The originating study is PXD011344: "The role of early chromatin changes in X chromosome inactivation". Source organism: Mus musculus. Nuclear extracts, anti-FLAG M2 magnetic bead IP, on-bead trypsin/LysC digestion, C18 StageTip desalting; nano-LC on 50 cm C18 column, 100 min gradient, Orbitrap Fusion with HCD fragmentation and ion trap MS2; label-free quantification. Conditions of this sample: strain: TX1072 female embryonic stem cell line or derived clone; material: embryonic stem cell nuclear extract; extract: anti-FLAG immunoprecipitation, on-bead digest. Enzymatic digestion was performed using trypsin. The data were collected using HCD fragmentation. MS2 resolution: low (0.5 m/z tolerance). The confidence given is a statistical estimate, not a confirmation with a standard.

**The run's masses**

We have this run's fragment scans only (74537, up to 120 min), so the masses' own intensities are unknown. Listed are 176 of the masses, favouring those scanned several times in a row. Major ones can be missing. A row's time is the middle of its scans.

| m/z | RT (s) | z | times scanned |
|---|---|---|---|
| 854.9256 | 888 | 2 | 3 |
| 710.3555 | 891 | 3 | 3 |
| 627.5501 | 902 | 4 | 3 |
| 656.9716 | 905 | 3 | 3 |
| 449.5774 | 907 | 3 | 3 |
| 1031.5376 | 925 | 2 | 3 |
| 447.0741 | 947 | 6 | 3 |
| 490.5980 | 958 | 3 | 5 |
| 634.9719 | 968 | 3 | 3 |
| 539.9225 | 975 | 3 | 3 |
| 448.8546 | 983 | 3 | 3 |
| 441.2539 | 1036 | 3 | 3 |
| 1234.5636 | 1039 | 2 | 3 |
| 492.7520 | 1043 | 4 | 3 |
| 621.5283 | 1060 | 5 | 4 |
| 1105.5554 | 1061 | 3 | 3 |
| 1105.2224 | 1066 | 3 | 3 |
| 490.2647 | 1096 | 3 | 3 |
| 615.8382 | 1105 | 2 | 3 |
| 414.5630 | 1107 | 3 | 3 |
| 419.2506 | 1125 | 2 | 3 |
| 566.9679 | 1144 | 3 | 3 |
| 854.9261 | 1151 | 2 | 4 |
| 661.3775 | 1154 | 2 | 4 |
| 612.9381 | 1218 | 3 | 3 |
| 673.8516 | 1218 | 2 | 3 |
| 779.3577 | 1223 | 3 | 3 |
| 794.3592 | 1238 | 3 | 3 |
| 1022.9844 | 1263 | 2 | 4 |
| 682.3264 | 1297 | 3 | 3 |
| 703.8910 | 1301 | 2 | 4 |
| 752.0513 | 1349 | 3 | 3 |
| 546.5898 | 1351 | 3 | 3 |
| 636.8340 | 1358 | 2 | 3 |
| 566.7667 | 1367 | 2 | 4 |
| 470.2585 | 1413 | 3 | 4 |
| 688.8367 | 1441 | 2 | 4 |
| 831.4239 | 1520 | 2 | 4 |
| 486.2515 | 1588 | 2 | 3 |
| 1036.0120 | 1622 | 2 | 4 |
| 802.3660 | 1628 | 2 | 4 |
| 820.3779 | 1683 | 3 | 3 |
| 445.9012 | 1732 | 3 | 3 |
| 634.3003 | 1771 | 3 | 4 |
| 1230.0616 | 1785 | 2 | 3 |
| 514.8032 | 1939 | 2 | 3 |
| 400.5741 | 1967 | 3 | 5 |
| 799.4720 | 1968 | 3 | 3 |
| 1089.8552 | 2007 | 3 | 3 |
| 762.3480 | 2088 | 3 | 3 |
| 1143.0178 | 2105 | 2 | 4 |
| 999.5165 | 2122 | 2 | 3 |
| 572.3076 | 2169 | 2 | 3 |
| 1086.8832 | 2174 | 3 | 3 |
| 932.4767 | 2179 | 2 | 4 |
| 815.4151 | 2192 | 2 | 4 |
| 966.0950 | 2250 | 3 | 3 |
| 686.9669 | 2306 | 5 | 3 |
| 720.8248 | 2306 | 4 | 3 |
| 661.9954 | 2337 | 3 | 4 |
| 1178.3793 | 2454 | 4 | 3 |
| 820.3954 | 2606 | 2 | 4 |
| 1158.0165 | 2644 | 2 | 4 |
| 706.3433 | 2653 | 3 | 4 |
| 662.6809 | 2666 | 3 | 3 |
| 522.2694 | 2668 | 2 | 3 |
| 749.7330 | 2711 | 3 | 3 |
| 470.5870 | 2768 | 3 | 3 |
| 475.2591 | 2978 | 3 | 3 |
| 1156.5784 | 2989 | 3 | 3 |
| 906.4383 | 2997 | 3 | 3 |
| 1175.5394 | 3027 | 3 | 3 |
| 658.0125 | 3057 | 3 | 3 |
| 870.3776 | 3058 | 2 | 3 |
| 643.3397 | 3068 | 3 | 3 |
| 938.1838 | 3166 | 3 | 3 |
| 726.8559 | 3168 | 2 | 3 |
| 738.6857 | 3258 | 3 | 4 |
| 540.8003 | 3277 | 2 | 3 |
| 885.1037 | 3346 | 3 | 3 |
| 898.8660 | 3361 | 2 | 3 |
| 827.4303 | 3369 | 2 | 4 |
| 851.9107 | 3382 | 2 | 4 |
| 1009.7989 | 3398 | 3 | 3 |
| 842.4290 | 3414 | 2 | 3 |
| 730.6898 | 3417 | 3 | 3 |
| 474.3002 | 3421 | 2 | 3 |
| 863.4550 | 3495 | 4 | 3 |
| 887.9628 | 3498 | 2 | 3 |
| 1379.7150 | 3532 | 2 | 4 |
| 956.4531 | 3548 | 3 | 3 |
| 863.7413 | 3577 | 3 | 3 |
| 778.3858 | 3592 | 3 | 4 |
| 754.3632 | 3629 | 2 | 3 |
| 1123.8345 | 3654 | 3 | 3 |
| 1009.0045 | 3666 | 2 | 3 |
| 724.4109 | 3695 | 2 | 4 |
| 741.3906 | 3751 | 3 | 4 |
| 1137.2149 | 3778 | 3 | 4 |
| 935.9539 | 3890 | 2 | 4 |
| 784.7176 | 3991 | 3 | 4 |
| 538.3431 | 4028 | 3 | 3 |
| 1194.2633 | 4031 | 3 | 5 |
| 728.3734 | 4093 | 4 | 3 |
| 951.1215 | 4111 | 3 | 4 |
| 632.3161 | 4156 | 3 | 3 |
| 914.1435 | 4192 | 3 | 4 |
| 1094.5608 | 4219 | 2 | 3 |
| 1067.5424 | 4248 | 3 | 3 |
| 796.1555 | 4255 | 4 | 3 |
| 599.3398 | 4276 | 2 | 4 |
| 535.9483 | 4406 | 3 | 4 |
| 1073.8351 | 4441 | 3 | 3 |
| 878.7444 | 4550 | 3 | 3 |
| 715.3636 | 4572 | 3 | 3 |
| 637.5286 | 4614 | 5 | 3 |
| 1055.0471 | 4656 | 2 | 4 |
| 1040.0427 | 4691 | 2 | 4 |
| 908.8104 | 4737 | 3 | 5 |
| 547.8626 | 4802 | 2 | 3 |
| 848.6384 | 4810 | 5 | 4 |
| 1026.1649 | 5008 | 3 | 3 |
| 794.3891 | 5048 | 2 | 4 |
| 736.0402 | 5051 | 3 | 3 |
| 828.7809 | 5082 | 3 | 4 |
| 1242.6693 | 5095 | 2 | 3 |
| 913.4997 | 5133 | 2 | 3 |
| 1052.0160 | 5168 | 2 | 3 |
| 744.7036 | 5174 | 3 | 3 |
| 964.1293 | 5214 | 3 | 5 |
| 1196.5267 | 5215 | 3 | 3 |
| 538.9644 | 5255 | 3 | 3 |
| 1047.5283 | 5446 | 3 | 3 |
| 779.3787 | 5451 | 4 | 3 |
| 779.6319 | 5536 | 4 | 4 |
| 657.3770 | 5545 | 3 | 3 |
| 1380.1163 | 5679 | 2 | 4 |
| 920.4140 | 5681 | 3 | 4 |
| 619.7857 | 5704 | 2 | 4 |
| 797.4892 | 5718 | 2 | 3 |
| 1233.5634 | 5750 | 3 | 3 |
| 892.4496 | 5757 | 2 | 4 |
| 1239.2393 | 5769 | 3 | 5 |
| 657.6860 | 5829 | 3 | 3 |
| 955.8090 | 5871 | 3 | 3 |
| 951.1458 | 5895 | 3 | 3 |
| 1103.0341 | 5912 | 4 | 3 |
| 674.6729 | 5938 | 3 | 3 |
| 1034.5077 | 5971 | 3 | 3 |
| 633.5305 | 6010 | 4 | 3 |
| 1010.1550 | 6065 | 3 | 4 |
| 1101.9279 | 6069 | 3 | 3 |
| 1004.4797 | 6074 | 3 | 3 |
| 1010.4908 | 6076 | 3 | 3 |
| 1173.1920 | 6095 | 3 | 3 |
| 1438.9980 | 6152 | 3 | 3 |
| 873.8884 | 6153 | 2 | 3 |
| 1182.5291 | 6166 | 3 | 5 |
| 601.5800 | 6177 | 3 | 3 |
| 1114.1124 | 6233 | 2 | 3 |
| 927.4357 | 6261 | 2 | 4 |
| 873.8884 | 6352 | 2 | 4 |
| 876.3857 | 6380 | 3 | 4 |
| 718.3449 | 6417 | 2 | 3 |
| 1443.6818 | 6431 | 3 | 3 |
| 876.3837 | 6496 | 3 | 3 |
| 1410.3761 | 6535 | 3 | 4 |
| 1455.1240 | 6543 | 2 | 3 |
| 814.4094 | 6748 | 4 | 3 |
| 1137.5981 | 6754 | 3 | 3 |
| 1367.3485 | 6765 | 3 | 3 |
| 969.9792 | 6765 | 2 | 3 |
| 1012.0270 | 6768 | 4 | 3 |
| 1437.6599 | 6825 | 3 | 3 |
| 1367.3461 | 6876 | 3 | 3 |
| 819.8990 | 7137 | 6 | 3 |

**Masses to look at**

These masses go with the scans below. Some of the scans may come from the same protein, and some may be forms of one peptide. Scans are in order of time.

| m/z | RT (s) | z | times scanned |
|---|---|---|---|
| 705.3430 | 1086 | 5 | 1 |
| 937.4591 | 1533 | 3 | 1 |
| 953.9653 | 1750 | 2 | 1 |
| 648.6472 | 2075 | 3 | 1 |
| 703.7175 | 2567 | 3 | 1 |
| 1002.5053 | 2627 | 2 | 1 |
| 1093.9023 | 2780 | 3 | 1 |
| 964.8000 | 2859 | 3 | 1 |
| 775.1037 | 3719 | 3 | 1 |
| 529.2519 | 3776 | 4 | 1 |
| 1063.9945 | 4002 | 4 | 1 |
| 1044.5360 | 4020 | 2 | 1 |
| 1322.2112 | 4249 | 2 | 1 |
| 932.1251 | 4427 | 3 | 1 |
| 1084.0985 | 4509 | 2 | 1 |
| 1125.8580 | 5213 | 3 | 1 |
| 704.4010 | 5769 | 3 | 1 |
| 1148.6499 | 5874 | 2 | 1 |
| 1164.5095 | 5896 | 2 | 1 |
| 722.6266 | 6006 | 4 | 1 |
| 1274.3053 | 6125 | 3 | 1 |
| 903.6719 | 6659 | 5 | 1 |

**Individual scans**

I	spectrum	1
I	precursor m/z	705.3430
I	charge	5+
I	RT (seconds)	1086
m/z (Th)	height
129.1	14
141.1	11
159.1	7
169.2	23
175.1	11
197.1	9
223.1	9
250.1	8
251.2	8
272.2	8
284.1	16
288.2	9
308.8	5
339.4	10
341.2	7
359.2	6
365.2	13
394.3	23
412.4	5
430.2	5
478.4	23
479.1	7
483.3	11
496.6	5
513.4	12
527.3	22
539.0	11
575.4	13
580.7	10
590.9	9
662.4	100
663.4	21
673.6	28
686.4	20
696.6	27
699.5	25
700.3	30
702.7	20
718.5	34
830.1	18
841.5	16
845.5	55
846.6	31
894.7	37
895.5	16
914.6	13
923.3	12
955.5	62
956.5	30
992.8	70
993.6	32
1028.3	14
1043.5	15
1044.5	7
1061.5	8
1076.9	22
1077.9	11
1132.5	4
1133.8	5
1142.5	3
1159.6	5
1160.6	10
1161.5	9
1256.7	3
Peak annotations: b2-H2O = 141.1 | b2 = 159.1 | y1 = 175.1 | b7^2+ = 339.4 | y4-NH3 = 430.2 | b5 = 483.3 | y5-NH3 = 527.3 | y19^3+ = 662.4 | b15^2+ = 686.4 | y21^3+ = 718.5 | y16^2+ = 830.1 | b9 = 845.5 | b9 M+1 = 846.6 | y17^2+ = 894.7 | a10 = 914.6 | y19^2+ = 992.8 | y20^2+ = 1028.3 | y21^2+ = 1076.9 | y22^2+ = 1133.8 | y23-H2O^2+ = 1160.6 | b14 = 1256.7
Proposed peptide: ASAPRPPPAPADGADPAPVEESEARPDGEGSPSKGR
ID confidence: 0.90
Source protein: Breakpoint cluster region protein (Bcr, Q6PAJ1)

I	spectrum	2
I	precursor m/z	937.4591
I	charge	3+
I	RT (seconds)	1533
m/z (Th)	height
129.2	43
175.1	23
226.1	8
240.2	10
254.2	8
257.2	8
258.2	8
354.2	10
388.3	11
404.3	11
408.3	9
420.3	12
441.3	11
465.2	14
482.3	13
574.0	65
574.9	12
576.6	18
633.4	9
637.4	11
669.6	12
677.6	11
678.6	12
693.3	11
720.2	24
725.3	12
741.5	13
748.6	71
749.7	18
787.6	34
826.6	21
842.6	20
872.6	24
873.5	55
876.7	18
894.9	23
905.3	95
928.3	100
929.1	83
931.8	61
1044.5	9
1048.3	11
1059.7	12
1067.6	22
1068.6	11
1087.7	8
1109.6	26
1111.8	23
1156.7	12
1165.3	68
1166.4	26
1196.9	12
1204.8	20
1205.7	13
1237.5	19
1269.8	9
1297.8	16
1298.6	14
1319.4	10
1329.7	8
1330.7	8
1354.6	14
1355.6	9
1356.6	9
Peak annotations: y1 = 175.1 | b4 = 354.2 | y3 = 441.3 | b5-NH3 = 465.2 | b5 = 482.3 | y5 = 725.3 | b15^2+ = 741.5 | y12^2+ = 787.6 | y13-H2O^2+ = 842.6 | b17^2+ = 872.6 | y24^3+ = 894.9 | precursor-H2O^3+ = 931.8 | y17^2+ = 1044.5 | y8 = 1067.6 | y8 M+1 = 1068.6 | b12 = 1109.6 | y20^2+ = 1165.3 | b13 = 1237.5 | y10 = 1329.7
Proposed peptide: KGPAQPGSADAEKPFYVNVEFHHER
ID confidence: 0.99
Source protein: Breakpoint cluster region protein (Bcr, Q6PAJ1)

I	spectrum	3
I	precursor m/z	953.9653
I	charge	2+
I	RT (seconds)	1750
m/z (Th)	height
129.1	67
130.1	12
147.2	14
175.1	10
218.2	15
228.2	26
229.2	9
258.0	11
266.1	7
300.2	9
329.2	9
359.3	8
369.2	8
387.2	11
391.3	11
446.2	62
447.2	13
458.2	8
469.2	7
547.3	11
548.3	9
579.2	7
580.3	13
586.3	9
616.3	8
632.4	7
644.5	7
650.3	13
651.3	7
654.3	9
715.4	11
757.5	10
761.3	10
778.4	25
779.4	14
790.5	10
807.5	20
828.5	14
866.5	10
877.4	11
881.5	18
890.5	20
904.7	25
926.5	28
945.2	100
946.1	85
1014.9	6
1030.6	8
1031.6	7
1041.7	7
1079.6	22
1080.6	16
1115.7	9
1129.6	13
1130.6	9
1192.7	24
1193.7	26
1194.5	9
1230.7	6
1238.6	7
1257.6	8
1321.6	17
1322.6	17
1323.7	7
Peak annotations: y1-H2O = 129.1 | y1 = 147.2 | y2 = 218.2 | b2 = 228.2 | b3 = 329.2 | y4 = 446.2 | y4 M+1 = 447.2 | b4 = 458.2 | y5 = 547.3 | b5 = 586.3 | y6-H2O = 632.4 | y6 = 650.3 | y6 M+1 = 651.3 | b6 = 715.4 | y7-NH3 = 761.3 | y7 = 778.4 | y7 M+1 = 779.4 | b7 = 828.5 | y8 = 877.4 | y16^2+ = 904.7 | b8-NH3 = 926.5 | precursor-H2O^2+ = 945.2 | b9 = 1030.6 | y10 = 1079.6 | y10 M+1 = 1080.6 | b10 = 1129.6 | b10 M+1 = 1130.6 | y11 = 1192.7 | b11 = 1257.6 | y12 = 1321.6 | y12 M+1 = 1322.6
Proposed peptide: VKTEQELDSVQCTPMAK
ID confidence: 0.99
Source protein: Nucleus accumbens-associated protein 1 (Nacc1, Q7TSZ8)

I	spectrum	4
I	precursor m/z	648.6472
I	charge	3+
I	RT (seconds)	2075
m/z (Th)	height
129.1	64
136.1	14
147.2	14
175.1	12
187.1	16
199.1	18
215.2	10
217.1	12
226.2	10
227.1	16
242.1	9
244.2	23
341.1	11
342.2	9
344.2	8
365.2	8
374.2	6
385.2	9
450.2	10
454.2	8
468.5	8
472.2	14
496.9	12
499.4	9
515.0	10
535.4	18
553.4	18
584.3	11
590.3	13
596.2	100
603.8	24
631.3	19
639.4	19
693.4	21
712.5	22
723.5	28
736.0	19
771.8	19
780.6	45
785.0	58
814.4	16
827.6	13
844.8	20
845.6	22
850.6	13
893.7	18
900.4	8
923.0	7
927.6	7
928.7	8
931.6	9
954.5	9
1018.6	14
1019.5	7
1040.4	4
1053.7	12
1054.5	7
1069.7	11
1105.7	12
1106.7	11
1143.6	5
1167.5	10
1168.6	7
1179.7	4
Peak annotations: y1-H2O = 129.1 | y1 = 147.2 | y2-H2O = 226.2 | y2-NH3 = 227.1 | y2 = 244.2 | b4 = 385.2 | y4-H2O = 454.2 | y4 = 472.2 | b5 = 499.4 | y8^2+ = 515.0 | y15^3+ = 596.2 | y12^2+ = 723.5 | y13^2+ = 780.6 | b14^2+ = 785.0 | y6 = 814.4 | y14^2+ = 844.8 | y15^2+ = 893.7 | y7 = 927.6 | y9 = 1143.6
Proposed peptide: TGPENSNTDTLWRPMPK
ID confidence: 0.99
Source protein: MAX gene-associated protein (Mga, A2AWL7)

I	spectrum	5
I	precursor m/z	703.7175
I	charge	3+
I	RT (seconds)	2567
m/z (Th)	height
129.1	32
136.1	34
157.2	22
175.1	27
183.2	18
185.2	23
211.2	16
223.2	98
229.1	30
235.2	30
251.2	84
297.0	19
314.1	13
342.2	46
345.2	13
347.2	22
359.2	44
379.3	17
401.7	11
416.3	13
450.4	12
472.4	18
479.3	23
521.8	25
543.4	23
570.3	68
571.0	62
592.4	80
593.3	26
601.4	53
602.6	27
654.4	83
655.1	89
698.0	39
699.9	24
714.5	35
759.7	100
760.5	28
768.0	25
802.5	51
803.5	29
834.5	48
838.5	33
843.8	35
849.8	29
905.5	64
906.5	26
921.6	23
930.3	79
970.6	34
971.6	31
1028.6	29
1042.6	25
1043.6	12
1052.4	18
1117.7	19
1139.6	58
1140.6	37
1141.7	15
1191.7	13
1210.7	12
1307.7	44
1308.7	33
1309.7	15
Peak annotations: Y immonium = 136.1 | y1-H2O = 157.2 | y1 = 175.1 | b3^2+ = 183.2 | a2 = 223.2 | b2 = 251.2 | b5^2+ = 297.0 | b6^2+ = 345.2 | b3-H2O = 347.2 | y3 = 359.2 | b7^2+ = 401.7 | b8^2+ = 450.4 | y4 = 472.4 | b4 = 479.3 | y9^2+ = 521.8 | y5 = 543.4 | y10^2+ = 570.3 | b5 = 592.4 | b5 M+1 = 593.3 | y12^2+ = 654.4 | precursor-H2O^3+ = 698.0 | y14^2+ = 759.7 | b7 = 802.5 | b7 M+1 = 803.5 | y7 = 834.5 | y8 = 905.5 | y8 M+1 = 906.5 | y17^2+ = 930.3 | b9 = 970.6 | y9 = 1042.6 | y9 M+1 = 1043.6 | y10 = 1139.6 | y10 M+1 = 1140.6 | y11 = 1210.7 | y12 = 1307.7 | y12 M+1 = 1308.7
Proposed peptide: HINNLPLPAPHAQYAIPSR
ID confidence: 0.99
Source protein: Probable helicase with zinc finger domain (Helz, Q6DFV5)

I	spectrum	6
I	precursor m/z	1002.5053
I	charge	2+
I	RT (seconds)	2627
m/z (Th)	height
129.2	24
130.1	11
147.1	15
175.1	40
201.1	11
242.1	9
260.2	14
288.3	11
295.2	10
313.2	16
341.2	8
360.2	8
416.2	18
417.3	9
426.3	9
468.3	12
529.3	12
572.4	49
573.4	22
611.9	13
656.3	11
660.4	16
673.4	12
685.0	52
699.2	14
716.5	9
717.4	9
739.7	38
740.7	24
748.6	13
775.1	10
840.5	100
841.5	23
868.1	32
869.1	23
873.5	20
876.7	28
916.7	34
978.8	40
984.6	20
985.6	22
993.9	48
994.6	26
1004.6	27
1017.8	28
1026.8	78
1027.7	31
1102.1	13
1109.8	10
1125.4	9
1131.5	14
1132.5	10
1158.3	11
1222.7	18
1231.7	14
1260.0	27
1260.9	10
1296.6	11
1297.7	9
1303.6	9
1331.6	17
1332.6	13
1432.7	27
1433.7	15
Peak annotations: y1-H2O = 129.2 | y1 = 147.1 | y2-H2O = 242.1 | y2 = 260.2 | y5 = 572.4 | y5 M+1 = 573.4 | b6 = 656.3 | y6 = 673.4 | y13^2+ = 739.7 | y8 = 873.5 | y9-NH3 = 984.6 | b9-H2O = 985.6 | precursor-H2O^2+ = 993.9 | b10 = 1131.5 | b10 M+1 = 1132.5 | b12 = 1331.6 | b12 M+1 = 1332.6 | b13 = 1432.7 | b13 M+1 = 1433.7
Proposed peptide: SREGPEAEFQSLTPSQIK
ID confidence: 0.90
Source protein: Uncharacterized protein C1orf198 homolog (Q8C3W1)

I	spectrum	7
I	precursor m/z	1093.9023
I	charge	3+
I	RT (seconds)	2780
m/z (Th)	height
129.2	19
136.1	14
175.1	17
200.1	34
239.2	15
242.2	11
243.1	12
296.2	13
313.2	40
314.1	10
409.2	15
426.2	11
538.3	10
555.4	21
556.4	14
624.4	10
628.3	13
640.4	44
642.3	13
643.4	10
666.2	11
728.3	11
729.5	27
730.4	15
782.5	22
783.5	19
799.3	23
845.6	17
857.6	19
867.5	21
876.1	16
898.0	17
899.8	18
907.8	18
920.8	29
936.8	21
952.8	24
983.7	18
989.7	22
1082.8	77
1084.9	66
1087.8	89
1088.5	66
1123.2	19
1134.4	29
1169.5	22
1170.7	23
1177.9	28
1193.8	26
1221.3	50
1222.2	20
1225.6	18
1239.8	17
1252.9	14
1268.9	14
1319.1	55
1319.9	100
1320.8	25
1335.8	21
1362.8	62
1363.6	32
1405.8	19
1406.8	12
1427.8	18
Peak annotations: y1-H2O = 129.2 | b2 = 200.1 | b3-NH3 = 296.2 | b3 = 313.2 | b4-NH3 = 409.2 | b4 = 426.2 | b5-NH3 = 538.3 | b5 = 555.4 | b6-H2O = 624.4 | b6 = 642.3 | y7 = 729.5 | y7 M+1 = 730.4 | y8 = 857.6 | y28^3+ = 989.7 | y20^2+ = 1082.8 | precursor-H2O^3+ = 1087.8 | y21^2+ or b22-H2O^2+ = 1134.4 | y22^2+ = 1177.9 | y11 = 1193.8 | y23^2+ = 1221.3 | y25^2+ = 1319.1 | y26^2+ = 1362.8 | y13 = 1405.8 | y13 M+1 = 1406.8
Proposed peptide: QAILESPVSSCPPELANHPDAQHKPGTILTK with an M+1 precursor
ID confidence: 0.90
Source protein: Probable ATP-dependent RNA helicase DDX23 (Ddx23, D3Z0M9)

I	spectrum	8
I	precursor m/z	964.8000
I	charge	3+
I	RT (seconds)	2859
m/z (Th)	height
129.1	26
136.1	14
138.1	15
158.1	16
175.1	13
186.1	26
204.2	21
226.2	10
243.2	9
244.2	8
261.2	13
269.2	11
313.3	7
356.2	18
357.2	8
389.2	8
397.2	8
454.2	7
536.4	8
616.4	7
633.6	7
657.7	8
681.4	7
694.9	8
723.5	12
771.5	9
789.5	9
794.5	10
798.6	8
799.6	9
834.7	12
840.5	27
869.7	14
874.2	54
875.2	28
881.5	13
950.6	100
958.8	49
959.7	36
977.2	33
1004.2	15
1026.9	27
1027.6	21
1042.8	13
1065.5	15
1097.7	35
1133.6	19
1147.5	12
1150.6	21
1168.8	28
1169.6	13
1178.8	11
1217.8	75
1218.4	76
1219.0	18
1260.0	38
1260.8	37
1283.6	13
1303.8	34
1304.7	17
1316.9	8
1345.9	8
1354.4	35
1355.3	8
Peak annotations: y1-H2O = 129.1 | Y immonium = 136.1 | a2 = 158.1 | b2 = 186.1 | y2-H2O = 243.2 | y2 = 261.2 | b4-H2O = 356.2 | y3 = 389.2 | y4 = 536.4 | b7-NH3 = 681.4 | b14-H2O^2+ = 771.5 | precursor-H2O^3+ = 958.8 | y17^2+ = 1097.7 | y18^2+ = 1147.5 | b20^2+ = 1178.8 | y20^2+ = 1260.0
Proposed peptide: NATSPQVQRPSFMDYFDKQDFKNK with an M+1 precursor
ID confidence: 0.60
Lower-ranked matches: NATSPQVQ(deam)RPSFMDYFDKQDFKNK 0.25; NATSPQ(deam)VQRPSFMDYFDKQDFKNK 0.05
The extra dalton could be deamidation or an isotope peak.
Source protein: Serine/threonine-protein kinase 3 (Stk3, Q9JI10)

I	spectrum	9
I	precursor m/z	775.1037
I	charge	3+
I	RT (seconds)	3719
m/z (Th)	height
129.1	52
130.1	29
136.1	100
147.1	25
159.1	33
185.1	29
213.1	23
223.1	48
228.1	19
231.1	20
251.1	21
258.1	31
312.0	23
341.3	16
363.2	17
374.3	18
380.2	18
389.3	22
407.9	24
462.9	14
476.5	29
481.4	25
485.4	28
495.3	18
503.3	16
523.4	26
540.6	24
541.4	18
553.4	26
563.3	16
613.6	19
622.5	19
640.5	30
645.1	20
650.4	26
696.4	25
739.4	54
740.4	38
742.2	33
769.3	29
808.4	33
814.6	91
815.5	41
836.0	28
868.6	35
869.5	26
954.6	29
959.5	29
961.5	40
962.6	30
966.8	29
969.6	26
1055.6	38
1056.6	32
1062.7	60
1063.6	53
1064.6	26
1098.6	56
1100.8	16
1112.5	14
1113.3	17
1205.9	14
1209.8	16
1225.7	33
Peak annotations: a1 or y1-H2O = 129.1 | Y immonium = 136.1 | y1 = 147.1 | b3^2+ = 185.1 | a2 or y2-H2O = 228.1 | a3 = 341.3 | y3 = 374.3 | y7^2+ = 407.9 | y8^2+ = 481.4 | b9^2+ or y4-H2O = 485.4 | y4 = 503.3 | b5 = 553.4 | y10^2+ = 613.6 | b6-H2O or b11-H2O^2+ = 622.5 | b6 = 640.5 | b7 = 739.4 | precursor-H2O^3+ = 769.3 | y7 = 814.6 | y7 M+1 = 815.5 | b8 = 868.6 | y8 = 961.5 | y8 M+1 = 962.6 | b9 = 969.6 | y9 = 1062.7 | b10 = 1098.6 | y10 = 1225.7
Proposed peptide: RVLALSVETEYTFPLTEKVK
ID confidence: 0.99
Source protein: Large ribosomal subunit protein uL10 (Rplp0, P14869)

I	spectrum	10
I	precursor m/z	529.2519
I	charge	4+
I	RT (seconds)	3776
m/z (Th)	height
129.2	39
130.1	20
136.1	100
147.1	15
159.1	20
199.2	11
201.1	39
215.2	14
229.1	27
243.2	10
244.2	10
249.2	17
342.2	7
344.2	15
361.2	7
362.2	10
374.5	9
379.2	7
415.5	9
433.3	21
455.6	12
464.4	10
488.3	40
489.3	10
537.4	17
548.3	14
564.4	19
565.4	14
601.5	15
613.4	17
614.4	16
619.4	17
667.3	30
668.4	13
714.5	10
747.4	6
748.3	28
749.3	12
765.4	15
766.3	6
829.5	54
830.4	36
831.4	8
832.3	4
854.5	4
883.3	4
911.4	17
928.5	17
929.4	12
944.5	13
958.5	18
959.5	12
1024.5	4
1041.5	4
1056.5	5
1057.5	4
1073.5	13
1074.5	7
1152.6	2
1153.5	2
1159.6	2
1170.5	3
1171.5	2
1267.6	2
Peak annotations: y1-H2O = 129.2 | Y immonium = 136.1 | y1 = 147.1 | W immonium = 159.1 | b3-H2O = 361.2 | b3-NH3 = 362.2 | b3 = 379.2 | y4 = 433.3 | y9^2+ = 537.4 | b4-NH3 = 548.3 | y5 = 564.4 | y6 = 667.3 | y6 M+1 = 668.4 | b6-H2O = 747.4 | b6-NH3 = 748.3 | b6-NH3 M+1 = 749.3 | b6 = 765.4 | b6 M+1 = 766.3 | y7 = 830.4 | y7 M+1 = 831.4 | b7-NH3 or b15-H2O^2+ = 911.4 | b7 = 928.5 | b7 M+1 = 929.4 | y8 = 944.5 | b8-NH3 = 1024.5 | b8 = 1041.5 | y9-NH3 = 1056.5 | y9-NH3 M+1 = 1057.5 | y9 = 1073.5 | y9 M+1 = 1074.5 | b9-H2O = 1152.6 | b9-NH3 = 1153.5 | b9 = 1170.5 | b9 M+1 = 1171.5 | b10-NH3 = 1267.6
Proposed peptide: QLHWAEYIENYCMGTKK
ID confidence: 0.99
Source protein: Fatty acyl-CoA reductase 1 (Far1, Q922J9)

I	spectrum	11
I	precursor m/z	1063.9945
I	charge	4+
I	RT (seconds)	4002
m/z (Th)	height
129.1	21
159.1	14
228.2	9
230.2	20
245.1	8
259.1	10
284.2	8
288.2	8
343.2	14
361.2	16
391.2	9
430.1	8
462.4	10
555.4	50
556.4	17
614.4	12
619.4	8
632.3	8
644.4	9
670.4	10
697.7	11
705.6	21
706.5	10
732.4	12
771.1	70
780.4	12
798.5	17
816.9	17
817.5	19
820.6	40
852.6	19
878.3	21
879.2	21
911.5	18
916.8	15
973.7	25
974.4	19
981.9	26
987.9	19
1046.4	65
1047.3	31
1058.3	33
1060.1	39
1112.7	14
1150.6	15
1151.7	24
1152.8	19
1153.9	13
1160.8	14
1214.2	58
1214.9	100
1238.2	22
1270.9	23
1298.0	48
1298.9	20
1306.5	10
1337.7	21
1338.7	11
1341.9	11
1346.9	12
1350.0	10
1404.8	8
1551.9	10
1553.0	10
Peak annotations: W immonium = 159.1 | b2 = 230.2 | y2 = 288.2 | b3-H2O = 343.2 | b3 = 361.2 | a4 = 430.1 | y5 = 555.4 | y5 M+1 = 556.4 | b6 = 644.4 | y6 = 670.4 | b13^2+ or y7-H2O = 780.4 | y7 = 798.5 | y14^2+ = 816.9 | y15^2+ = 852.6 | y8 = 911.5 | y18^2+ = 1046.4 | y9 = 1058.3 | y33^3+ = 1298.0 | y23-H2O^2+ = 1337.7 | y23^2+ = 1346.9
Proposed peptide: TKMPGEVQEEEWDEEDEVEEEAPKPDHFIQDPAVLR with an M+2 precursor
ID confidence: 0.90
Source protein: Activating signal cointegrator 1 complex subunit 2 (Ascc2, Q91WR3)

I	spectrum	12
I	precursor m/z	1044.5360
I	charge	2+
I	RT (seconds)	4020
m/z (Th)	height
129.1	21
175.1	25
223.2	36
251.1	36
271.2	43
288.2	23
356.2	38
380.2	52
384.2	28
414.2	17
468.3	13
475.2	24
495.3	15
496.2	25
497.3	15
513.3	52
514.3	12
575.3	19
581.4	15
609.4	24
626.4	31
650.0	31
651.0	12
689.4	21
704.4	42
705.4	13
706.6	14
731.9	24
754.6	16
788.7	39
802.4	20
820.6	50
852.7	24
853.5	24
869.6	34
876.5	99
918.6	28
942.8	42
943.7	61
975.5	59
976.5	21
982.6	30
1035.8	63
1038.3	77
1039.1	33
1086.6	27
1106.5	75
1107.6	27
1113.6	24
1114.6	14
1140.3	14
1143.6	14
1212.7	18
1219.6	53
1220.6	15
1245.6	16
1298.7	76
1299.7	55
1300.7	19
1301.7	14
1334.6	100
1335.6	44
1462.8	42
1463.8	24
Peak annotations: a2 = 129.1 | y1 = 175.1 | b3 = 271.2 | y2 = 288.2 | b4 = 384.2 | b5-H2O = 495.3 | b5-NH3 = 496.2 | b5 = 513.3 | b5 M+1 = 514.3 | y5 = 575.3 | b6-NH3 = 609.4 | b6 = 626.4 | y6 = 704.4 | y6 M+1 = 705.4 | y13^2+ = 731.9 | b7 = 754.6 | y14^2+ = 788.7 | y7-NH3 = 802.4 | b8 = 869.6 | y8 = 876.5 | y9 = 975.5 | y9 M+1 = 976.5 | b9 = 982.6 | precursor-H2O^2+ = 1035.8 | y10 = 1106.5 | y10 M+1 = 1107.6 | b10 = 1113.6 | b10 M+1 = 1114.6 | b11 = 1212.7 | y11 = 1219.6 | y11 M+1 = 1220.6 | y12 = 1334.6 | y12 M+1 = 1335.6 | y13 = 1462.8 | y13 M+1 = 1463.8
Proposed peptide: VGNIEIKDLMVGDEASELR
ID confidence: 0.99
Source protein: Actin-related protein 2 (Actr2, P61161)

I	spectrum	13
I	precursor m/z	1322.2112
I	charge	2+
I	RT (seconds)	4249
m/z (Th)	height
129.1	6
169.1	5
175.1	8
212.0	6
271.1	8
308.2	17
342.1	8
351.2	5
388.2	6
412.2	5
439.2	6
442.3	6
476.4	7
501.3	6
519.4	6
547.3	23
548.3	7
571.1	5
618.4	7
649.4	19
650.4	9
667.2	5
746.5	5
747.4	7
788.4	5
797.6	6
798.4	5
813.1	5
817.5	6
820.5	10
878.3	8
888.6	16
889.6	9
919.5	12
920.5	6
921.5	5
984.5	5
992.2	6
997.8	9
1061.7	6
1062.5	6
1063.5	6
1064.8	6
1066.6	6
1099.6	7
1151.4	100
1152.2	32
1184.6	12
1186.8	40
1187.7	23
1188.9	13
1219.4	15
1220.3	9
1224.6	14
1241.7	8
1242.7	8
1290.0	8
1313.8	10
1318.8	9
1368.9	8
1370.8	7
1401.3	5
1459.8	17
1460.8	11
Peak annotations: y1-H2O = 129.1 | b3 = 271.1 | b4 = 342.1 | y3 = 388.2 | b5 = 439.2 | y4 = 501.3 | b6-NH3 = 519.4 | b7 = 649.4 | b7 M+1 = 650.4 | b8 = 746.5 | b9 = 817.5 | y16-H2O^2+ = 820.5 | y17^2+ = 878.3 | b10 = 888.6 | b10 M+1 = 889.6 | y20^2+ = 997.8 | y23^2+ = 1151.4 | y24^2+ = 1186.8
Proposed peptide: AAQAPPLPAAPPNTDAVASTQTALLQK with an M+1 precursor
ID confidence: 0.75
Source protein: Protein ZNRD2 (Znrd2, P56873), if the peptide is right

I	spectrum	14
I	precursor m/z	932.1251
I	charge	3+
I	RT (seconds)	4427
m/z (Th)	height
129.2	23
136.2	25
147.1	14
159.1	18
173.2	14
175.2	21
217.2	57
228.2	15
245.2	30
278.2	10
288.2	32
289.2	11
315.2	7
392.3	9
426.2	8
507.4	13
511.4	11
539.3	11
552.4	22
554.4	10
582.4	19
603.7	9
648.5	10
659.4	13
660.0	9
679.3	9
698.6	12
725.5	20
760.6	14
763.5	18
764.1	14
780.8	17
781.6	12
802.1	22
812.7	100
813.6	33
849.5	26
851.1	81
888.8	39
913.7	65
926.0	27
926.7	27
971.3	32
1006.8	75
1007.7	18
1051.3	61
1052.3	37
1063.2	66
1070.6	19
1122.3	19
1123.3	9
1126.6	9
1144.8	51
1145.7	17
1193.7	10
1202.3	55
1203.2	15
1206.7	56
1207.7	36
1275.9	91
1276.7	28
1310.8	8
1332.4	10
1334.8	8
Peak annotations: Y immonium = 136.2 | y1 = 175.2 | a2 = 217.2 | b2 = 245.2 | b3 = 392.3 | b4 = 507.4 | y4 = 552.4 | y18^3+ or y6-NH3 = 763.5 | y12^2+ = 780.8 | y19^3+ = 802.1 | y13^2+ = 849.5 | y20^3+ = 851.1 | y21^3+ = 888.8 | y14^2+ = 913.7 | y15^2+ = 971.3 | y16^2+ = 1006.8 | y17^2+ = 1063.2 | b18^2+ = 1122.3 | y18^2+ = 1144.8 | y19^2+ = 1202.3 | y20^2+ = 1275.9 | b21^2+ = 1310.8 | y21^2+ = 1332.4
Proposed peptide: MLFDYLADKHGFRQEYLDTLYR
ID confidence: 0.99
Source protein: Eukaryotic translation initiation factor 3 subunit E (Eif3e, P60229)

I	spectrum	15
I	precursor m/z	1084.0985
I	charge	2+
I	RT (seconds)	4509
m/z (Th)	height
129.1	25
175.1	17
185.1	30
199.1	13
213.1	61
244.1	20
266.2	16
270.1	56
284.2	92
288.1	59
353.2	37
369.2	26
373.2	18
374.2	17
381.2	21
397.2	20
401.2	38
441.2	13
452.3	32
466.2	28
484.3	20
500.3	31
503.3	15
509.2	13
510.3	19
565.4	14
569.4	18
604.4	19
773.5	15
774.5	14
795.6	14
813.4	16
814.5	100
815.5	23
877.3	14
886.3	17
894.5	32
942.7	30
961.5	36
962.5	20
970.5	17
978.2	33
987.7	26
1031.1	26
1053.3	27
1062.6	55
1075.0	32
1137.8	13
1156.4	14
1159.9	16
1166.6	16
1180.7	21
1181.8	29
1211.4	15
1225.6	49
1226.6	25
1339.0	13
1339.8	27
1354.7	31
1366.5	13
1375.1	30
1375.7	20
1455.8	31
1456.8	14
Relative to scan 9, the neutral mass is about 156.11 Da lighter. Shared peaks include scan 9's y4, y7, y8, y9 and y10. Shifted by that mass: scan 9's b5 to 397.2 (b4 here), b6 to 484.3 (b5 here), b9 to 813.4 (b8 here).
Peak annotations: y1-H2O = 129.1 | a2 = 185.1 | b2 = 213.1 | b3-H2O = 266.2 | b3 = 284.2 | a4 = 369.2 | b4 = 397.2 | b5 = 484.3 | y4 = 503.3 | b6-H2O = 565.4 | y5 = 604.4 | b8-H2O = 795.6 | b8 = 813.4 | y7 = 814.5 | y7 M+1 = 815.5 | y16^2+ = 942.7 | y8 = 961.5 | y8 M+1 = 962.5 | y17^2+ = 978.2 | y9 = 1062.6 | precursor-H2O^2+ = 1075.0 | y10 = 1225.6 | y10 M+1 = 1226.6 | y11 = 1354.7 | y12 = 1455.8 | y12 M+1 = 1456.8
Proposed peptide: VLALSVETEYTFPLTEKVK
ID confidence: 0.99
Source protein: Large ribosomal subunit protein uL10 (Rplp0, P14869)

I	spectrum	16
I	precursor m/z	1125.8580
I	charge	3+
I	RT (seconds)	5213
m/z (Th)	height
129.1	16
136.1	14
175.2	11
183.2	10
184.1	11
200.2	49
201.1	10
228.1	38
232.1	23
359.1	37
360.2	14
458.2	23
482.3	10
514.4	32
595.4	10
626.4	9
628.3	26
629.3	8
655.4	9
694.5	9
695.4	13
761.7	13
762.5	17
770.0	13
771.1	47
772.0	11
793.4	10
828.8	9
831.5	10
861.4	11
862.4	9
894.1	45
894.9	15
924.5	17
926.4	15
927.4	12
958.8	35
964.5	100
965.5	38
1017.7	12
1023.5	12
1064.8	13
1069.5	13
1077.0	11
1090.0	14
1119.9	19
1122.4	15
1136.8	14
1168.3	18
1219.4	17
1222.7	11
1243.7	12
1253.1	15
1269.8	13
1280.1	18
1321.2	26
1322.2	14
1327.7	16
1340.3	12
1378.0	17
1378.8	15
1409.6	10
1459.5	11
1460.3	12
Peak annotations: y1-H2O = 129.1 | Y immonium = 136.1 | a2 = 200.2 | b2 = 228.1 | b3 = 359.1 | b4 = 458.2 | y4 = 482.3 | y5 = 595.4 | y6 = 694.5 | y7 = 831.5 | b9-NH3 = 1023.5 | precursor-H2O^3+ = 1119.9 | y21^2+ = 1219.4 | y10 = 1222.7 | y22^2+ = 1269.8 | y23^2+ = 1321.2 | y24^2+ = 1378.0 | y25^2+ = 1459.5
Proposed peptide: NIMVYNCTTGSTN(deam)PFHWGEVEYHVISTFK
ID confidence: 0.35
Lower-ranked matches: NIMVYNCTTGSTNPFHWGEVEYHVISTFK with an M+1 precursor 0.20
The extra dalton could be deamidation or an isotope peak.
Source protein: Fatty acyl-CoA reductase 1 (Far1, Q922J9), if the peptide is right

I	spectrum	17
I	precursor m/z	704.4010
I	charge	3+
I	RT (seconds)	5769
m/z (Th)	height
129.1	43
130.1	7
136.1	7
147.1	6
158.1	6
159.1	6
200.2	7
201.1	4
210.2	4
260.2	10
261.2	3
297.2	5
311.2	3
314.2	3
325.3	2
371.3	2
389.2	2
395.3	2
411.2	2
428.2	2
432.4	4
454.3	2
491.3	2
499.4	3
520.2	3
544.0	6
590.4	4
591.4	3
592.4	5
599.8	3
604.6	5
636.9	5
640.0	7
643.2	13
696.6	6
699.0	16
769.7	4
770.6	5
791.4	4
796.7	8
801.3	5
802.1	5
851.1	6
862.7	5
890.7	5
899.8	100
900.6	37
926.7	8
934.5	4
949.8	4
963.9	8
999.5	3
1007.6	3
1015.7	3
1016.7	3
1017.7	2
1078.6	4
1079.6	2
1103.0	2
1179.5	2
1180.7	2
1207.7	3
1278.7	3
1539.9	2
Peak annotations: y1-H2O = 129.1 | y1 = 147.1 | y2 = 260.2 | b3-NH3 = 297.2 | b3 = 314.2 | y3-H2O = 371.3 | y3 = 389.2 | b4 = 411.2 | y4 = 520.2 | b11^2+ = 604.6 | y17^3+ = 643.2 | b13^2+ = 696.6 | y7 = 791.4 | b15^2+ = 796.7 | y15^2+ = 851.1 | y16^2+ = 899.8 | b17^2+ = 926.7 | b11 = 1207.7
Proposed peptide: NAKPVSILRDLIAEAMEIK
ID confidence: 0.99
Source protein: Serine/threonine-protein kinase 3 (Stk3, Q9JI10)

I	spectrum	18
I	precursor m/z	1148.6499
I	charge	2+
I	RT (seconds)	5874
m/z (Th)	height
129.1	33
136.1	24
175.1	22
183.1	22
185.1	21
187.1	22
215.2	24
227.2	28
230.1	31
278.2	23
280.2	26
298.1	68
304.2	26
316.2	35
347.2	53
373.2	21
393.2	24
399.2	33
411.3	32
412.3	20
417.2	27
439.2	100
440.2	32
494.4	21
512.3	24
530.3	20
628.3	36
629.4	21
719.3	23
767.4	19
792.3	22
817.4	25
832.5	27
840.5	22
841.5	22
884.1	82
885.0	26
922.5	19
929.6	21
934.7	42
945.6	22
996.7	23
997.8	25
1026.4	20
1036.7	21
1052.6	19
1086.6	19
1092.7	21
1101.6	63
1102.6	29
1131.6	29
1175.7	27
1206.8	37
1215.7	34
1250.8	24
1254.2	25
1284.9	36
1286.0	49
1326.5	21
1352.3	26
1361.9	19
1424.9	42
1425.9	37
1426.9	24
Peak annotations: y1 = 175.1 | a2 = 187.1 | b2 = 215.2 | b3-H2O = 298.1 | b3 = 316.2 | b4-H2O = 411.3 | b5-H2O = 512.3 | b5 = 530.3 | y6 = 719.3 | y7 = 832.5 | y17^2+ = 884.1 | y18^2+ = 934.7 | y8 = 945.6 | y10 = 1101.6 | y10 M+1 = 1102.6 | y13 = 1424.9 | y13 M+1 = 1425.9
Proposed peptide: ITTITPGSTPIIGVLLSTQNNR
ID confidence: 0.90
Source protein: E3 ubiquitin-protein ligase RNF169 (Rnf169, E9Q7F2)

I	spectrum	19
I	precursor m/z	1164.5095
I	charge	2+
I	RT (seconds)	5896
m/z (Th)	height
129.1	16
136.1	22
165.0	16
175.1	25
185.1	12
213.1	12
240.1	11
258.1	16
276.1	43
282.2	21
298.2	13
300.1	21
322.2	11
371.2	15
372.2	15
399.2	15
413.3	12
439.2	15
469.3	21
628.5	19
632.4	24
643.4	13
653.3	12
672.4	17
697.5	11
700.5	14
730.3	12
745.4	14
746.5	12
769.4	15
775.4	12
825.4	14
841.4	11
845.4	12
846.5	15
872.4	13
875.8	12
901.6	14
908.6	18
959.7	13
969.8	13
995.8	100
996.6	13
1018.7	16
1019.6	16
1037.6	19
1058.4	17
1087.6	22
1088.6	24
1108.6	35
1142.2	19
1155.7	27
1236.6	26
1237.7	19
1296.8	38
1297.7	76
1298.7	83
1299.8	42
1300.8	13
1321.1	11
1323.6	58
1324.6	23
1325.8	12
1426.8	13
Peak annotations: Y immonium = 136.1 | y1 = 175.1 | b2-H2O = 258.1 | b2 = 276.1 | y2 = 322.2 | b3 = 439.2 | y3 = 469.3 | y4 = 632.4 | a5 = 643.4 | b5-H2O or y11-H2O^2+ = 653.3 | y5 = 745.4 | b7-NH3 = 825.4 | y6 = 908.6 | y7 = 1037.6 | y8 = 1108.6 | precursor-H2O^2+ = 1155.7 | y10 = 1236.6 | y10 M+1 = 1237.7 | y11 = 1323.6 | y11 M+1 = 1324.6
Proposed peptide: FQYECGNYSGAAEYLYFFR
ID confidence: 0.99
Source protein: Eukaryotic translation initiation factor 3 subunit E (Eif3e, P60229)

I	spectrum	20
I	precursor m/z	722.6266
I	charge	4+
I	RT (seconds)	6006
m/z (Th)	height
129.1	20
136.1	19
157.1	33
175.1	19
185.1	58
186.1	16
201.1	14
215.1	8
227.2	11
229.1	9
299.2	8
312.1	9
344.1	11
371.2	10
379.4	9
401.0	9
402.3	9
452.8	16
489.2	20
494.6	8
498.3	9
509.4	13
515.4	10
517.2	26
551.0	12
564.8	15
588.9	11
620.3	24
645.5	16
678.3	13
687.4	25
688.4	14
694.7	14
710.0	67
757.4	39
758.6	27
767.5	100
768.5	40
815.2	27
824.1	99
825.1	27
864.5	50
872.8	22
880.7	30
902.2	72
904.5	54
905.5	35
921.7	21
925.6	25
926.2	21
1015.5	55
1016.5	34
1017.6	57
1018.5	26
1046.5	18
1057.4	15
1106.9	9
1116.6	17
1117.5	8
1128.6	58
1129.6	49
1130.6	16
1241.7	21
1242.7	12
Peak annotations: y1-H2O or a2 = 157.1 | y1 = 175.1 | b2 = 185.1 | y7^2+ = 379.4 | y8^2+ = 452.8 | y9^2+ = 509.4 | y5 = 517.2 | b10^2+ = 564.8 | y6 = 620.3 | y13^2+ = 710.0 | y7 = 757.4 | y14^2+ = 767.5 | y15^2+ = 824.1 | y23^3+ = 864.5 | y16^2+ = 880.7 | y24^3+ = 902.2 | y8 = 904.5 | y8 M+1 = 905.5 | y25^3+ = 925.6 | b9 = 1015.5 | b9 M+1 = 1016.5 | y9 = 1017.6 | y9 M+1 = 1018.5 | y10 = 1116.6 | y10 M+1 = 1117.5 | b10 = 1128.6 | b10 M+1 = 1129.6 | b11 = 1241.7 | b11 M+1 = 1242.7
Proposed peptide: LALSEEDKEIIIDSTNVIFHCAATVR
ID confidence: 0.99
Source protein: Fatty acyl-CoA reductase 1 (Far1, Q922J9)

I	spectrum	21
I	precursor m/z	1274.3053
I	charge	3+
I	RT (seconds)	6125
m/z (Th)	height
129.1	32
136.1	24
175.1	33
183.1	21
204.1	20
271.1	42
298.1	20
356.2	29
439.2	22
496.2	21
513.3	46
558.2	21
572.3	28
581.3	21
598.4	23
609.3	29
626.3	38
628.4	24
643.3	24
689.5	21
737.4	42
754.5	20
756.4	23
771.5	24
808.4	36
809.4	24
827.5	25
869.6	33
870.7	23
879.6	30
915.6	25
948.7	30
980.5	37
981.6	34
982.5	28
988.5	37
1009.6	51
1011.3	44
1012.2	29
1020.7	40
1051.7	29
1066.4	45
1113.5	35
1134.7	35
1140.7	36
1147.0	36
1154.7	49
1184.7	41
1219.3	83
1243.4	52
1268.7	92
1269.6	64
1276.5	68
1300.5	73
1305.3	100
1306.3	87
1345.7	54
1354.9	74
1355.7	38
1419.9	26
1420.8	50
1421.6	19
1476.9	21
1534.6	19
Compared with scan 12, the neutral mass is about 1732.84 Da heavier. Recurring here: that scan's b3, b5, b6, b7, b8, b10 and y1.
Peak annotations: a2 = 129.1 | Y immonium = 136.1 | y1 = 175.1 | b3 = 271.1 | a4 = 356.2 | b5-NH3 = 496.2 | b5 = 513.3 | y5 = 558.2 | a6 = 598.4 | b6-NH3 = 609.3 | b6 = 626.3 | b7 = 754.5 | b8 = 869.6 | b8 M+1 = 870.7 | y8 = 915.6 | b18-H2O^2+ = 948.7 | y17^2+ = 1011.3 | b10 = 1113.5 | y30^3+ = 1147.0 | y20^2+ = 1154.7 | y21^2+ = 1219.3 | y22^2+ = 1276.5 | y23^2+ = 1305.3 | y24^2+ = 1354.9 | y12 = 1420.8 | y26^2+ = 1476.9 | y27^2+ = 1534.6
Proposed peptide: VGNIEIKDLMVGDEASELRSMLEVNYPMENGIVR
ID confidence: 0.90
Source protein: Actin-related protein 2 (Actr2, P61161)

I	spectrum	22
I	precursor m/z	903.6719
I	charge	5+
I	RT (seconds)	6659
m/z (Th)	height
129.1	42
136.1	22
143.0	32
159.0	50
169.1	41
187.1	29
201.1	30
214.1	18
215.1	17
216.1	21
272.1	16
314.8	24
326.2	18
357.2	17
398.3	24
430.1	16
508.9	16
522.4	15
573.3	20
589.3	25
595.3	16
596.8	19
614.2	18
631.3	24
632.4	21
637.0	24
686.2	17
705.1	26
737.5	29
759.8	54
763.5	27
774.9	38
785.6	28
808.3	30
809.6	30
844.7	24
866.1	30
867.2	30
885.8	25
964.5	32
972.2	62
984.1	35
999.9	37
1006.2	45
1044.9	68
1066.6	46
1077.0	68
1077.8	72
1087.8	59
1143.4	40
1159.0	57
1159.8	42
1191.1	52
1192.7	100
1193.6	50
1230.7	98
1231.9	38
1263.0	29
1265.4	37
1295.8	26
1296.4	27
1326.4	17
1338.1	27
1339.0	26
Peak annotations: Y immonium = 136.1 | b2 = 143.0 | b3 = 214.1 | y2 = 272.1 | b5-H2O = 398.3 | y5 = 589.3 | b7-NH3 = 614.2 | b7 = 631.3 | y11^2+ = 705.1 | y17^2+ = 1077.0 | y9 = 1143.4 | y28^3+ = 1159.0 | y29^3+ = 1192.7 | y21^2+ or y33^3+ = 1338.1
Proposed peptide: AAATTSQPVLTSQQIETIFFKVPELYEIHKEFYDGLFPR
ID confidence: 0.90
Source protein: Breakpoint cluster region protein (Bcr, Q6PAJ1)

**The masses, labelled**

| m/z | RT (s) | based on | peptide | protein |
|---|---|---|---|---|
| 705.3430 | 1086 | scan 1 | ASAPRPPPAPADGADPAPVEESEARPDGEGSPSKGR | Bcr |
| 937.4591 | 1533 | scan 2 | KGPAQPGSADAEKPFYVNVEFHHER | Bcr |
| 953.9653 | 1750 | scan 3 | VKTEQELDSVQCTPMAK | Nacc1 |
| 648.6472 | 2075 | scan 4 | TGPENSNTDTLWRPMPK | Mga |
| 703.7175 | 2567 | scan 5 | HINNLPLPAPHAQYAIPSR | Helz |
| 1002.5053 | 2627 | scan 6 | SREGPEAEFQSLTPSQIK | Uncharacterized protein C1orf198 homolog (Q8C3W1) |
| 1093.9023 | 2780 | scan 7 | QAILESPVSSCPPELANHPDAQHKPGTILTK with an M+1 precursor | Ddx23 |
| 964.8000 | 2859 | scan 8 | NATSPQVQRPSFMDYFDKQDFKNK with an M+1 precursor (uncertain) | Stk3 |
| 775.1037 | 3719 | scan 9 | RVLALSVETEYTFPLTEKVK | Rplp0 |
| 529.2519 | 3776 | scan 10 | QLHWAEYIENYCMGTKK | Far1 |
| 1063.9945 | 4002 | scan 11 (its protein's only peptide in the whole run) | TKMPGEVQEEEWDEEDEVEEEAPKPDHFIQDPAVLR with an M+2 precursor | Ascc2 (rests on one peptide) |
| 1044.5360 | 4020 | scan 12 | VGNIEIKDLMVGDEASELR | Actr2 |
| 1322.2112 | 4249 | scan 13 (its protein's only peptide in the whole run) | AAQAPPLPAAPPNTDAVASTQTALLQK with an M+1 precursor (uncertain) | Znrd2, if the peptide is right (rests on one peptide) |
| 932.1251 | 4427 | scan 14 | MLFDYLADKHGFRQEYLDTLYR | Eif3e |
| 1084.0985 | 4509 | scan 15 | VLALSVETEYTFPLTEKVK | Rplp0 |
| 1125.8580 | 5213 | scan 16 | NIMVYNCTTGSTN(deam)PFHWGEVEYHVISTFK (only a guess) | Far1, if the peptide is right |
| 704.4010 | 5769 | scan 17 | NAKPVSILRDLIAEAMEIK | Stk3 |
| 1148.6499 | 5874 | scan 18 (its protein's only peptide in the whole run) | ITTITPGSTPIIGVLLSTQNNR | Rnf169 (rests on one peptide) |
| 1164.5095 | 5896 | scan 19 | FQYECGNYSGAAEYLYFFR | Eif3e |
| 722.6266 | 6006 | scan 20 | LALSEEDKEIIIDSTNVIFHCAATVR | Far1 |
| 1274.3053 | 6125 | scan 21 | VGNIEIKDLMVGDEASELRSMLEVNYPMENGIVR | Actr2 |
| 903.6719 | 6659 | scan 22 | AAATTSQPVLTSQQIETIFFKVPELYEIHKEFYDGLFPR | Bcr |

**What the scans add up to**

- Scans 1, 2 and 22: 3 peptides of Breakpoint cluster region protein (Bcr, Q6PAJ1). These scans cover residues 92-127, 163-187 and 528-566 of its 1270 residues.
- Scans 8 and 17: 2 peptides of Serine/threonine-protein kinase 3 (Stk3, Q9JI10). These scans cover residues 280-298 and 388-411 of its 497 residues.
- Scans 9 and 15: 2 peptides of Large ribosomal subunit protein uL10 (Rplp0, P14869). These scans cover residues 247-266 of its 317 residues.
- Scans 10 and 20: 2 peptides of Fatty acyl-CoA reductase 1 (Far1, Q922J9). These scans cover residues 91-116 and 427-443 of its 515 residues. Scan 16 may belong here too.
- Scans 12 and 21: 2 peptides of Actin-related protein 2 (Actr2, P61161). These scans cover residues 47-80 of its 394 residues.
- Scans 14 and 19: 2 peptides of Eukaryotic translation initiation factor 3 subunit E (Eif3e, P60229). These scans cover residues 112-133 and 137-155 of its 445 residues.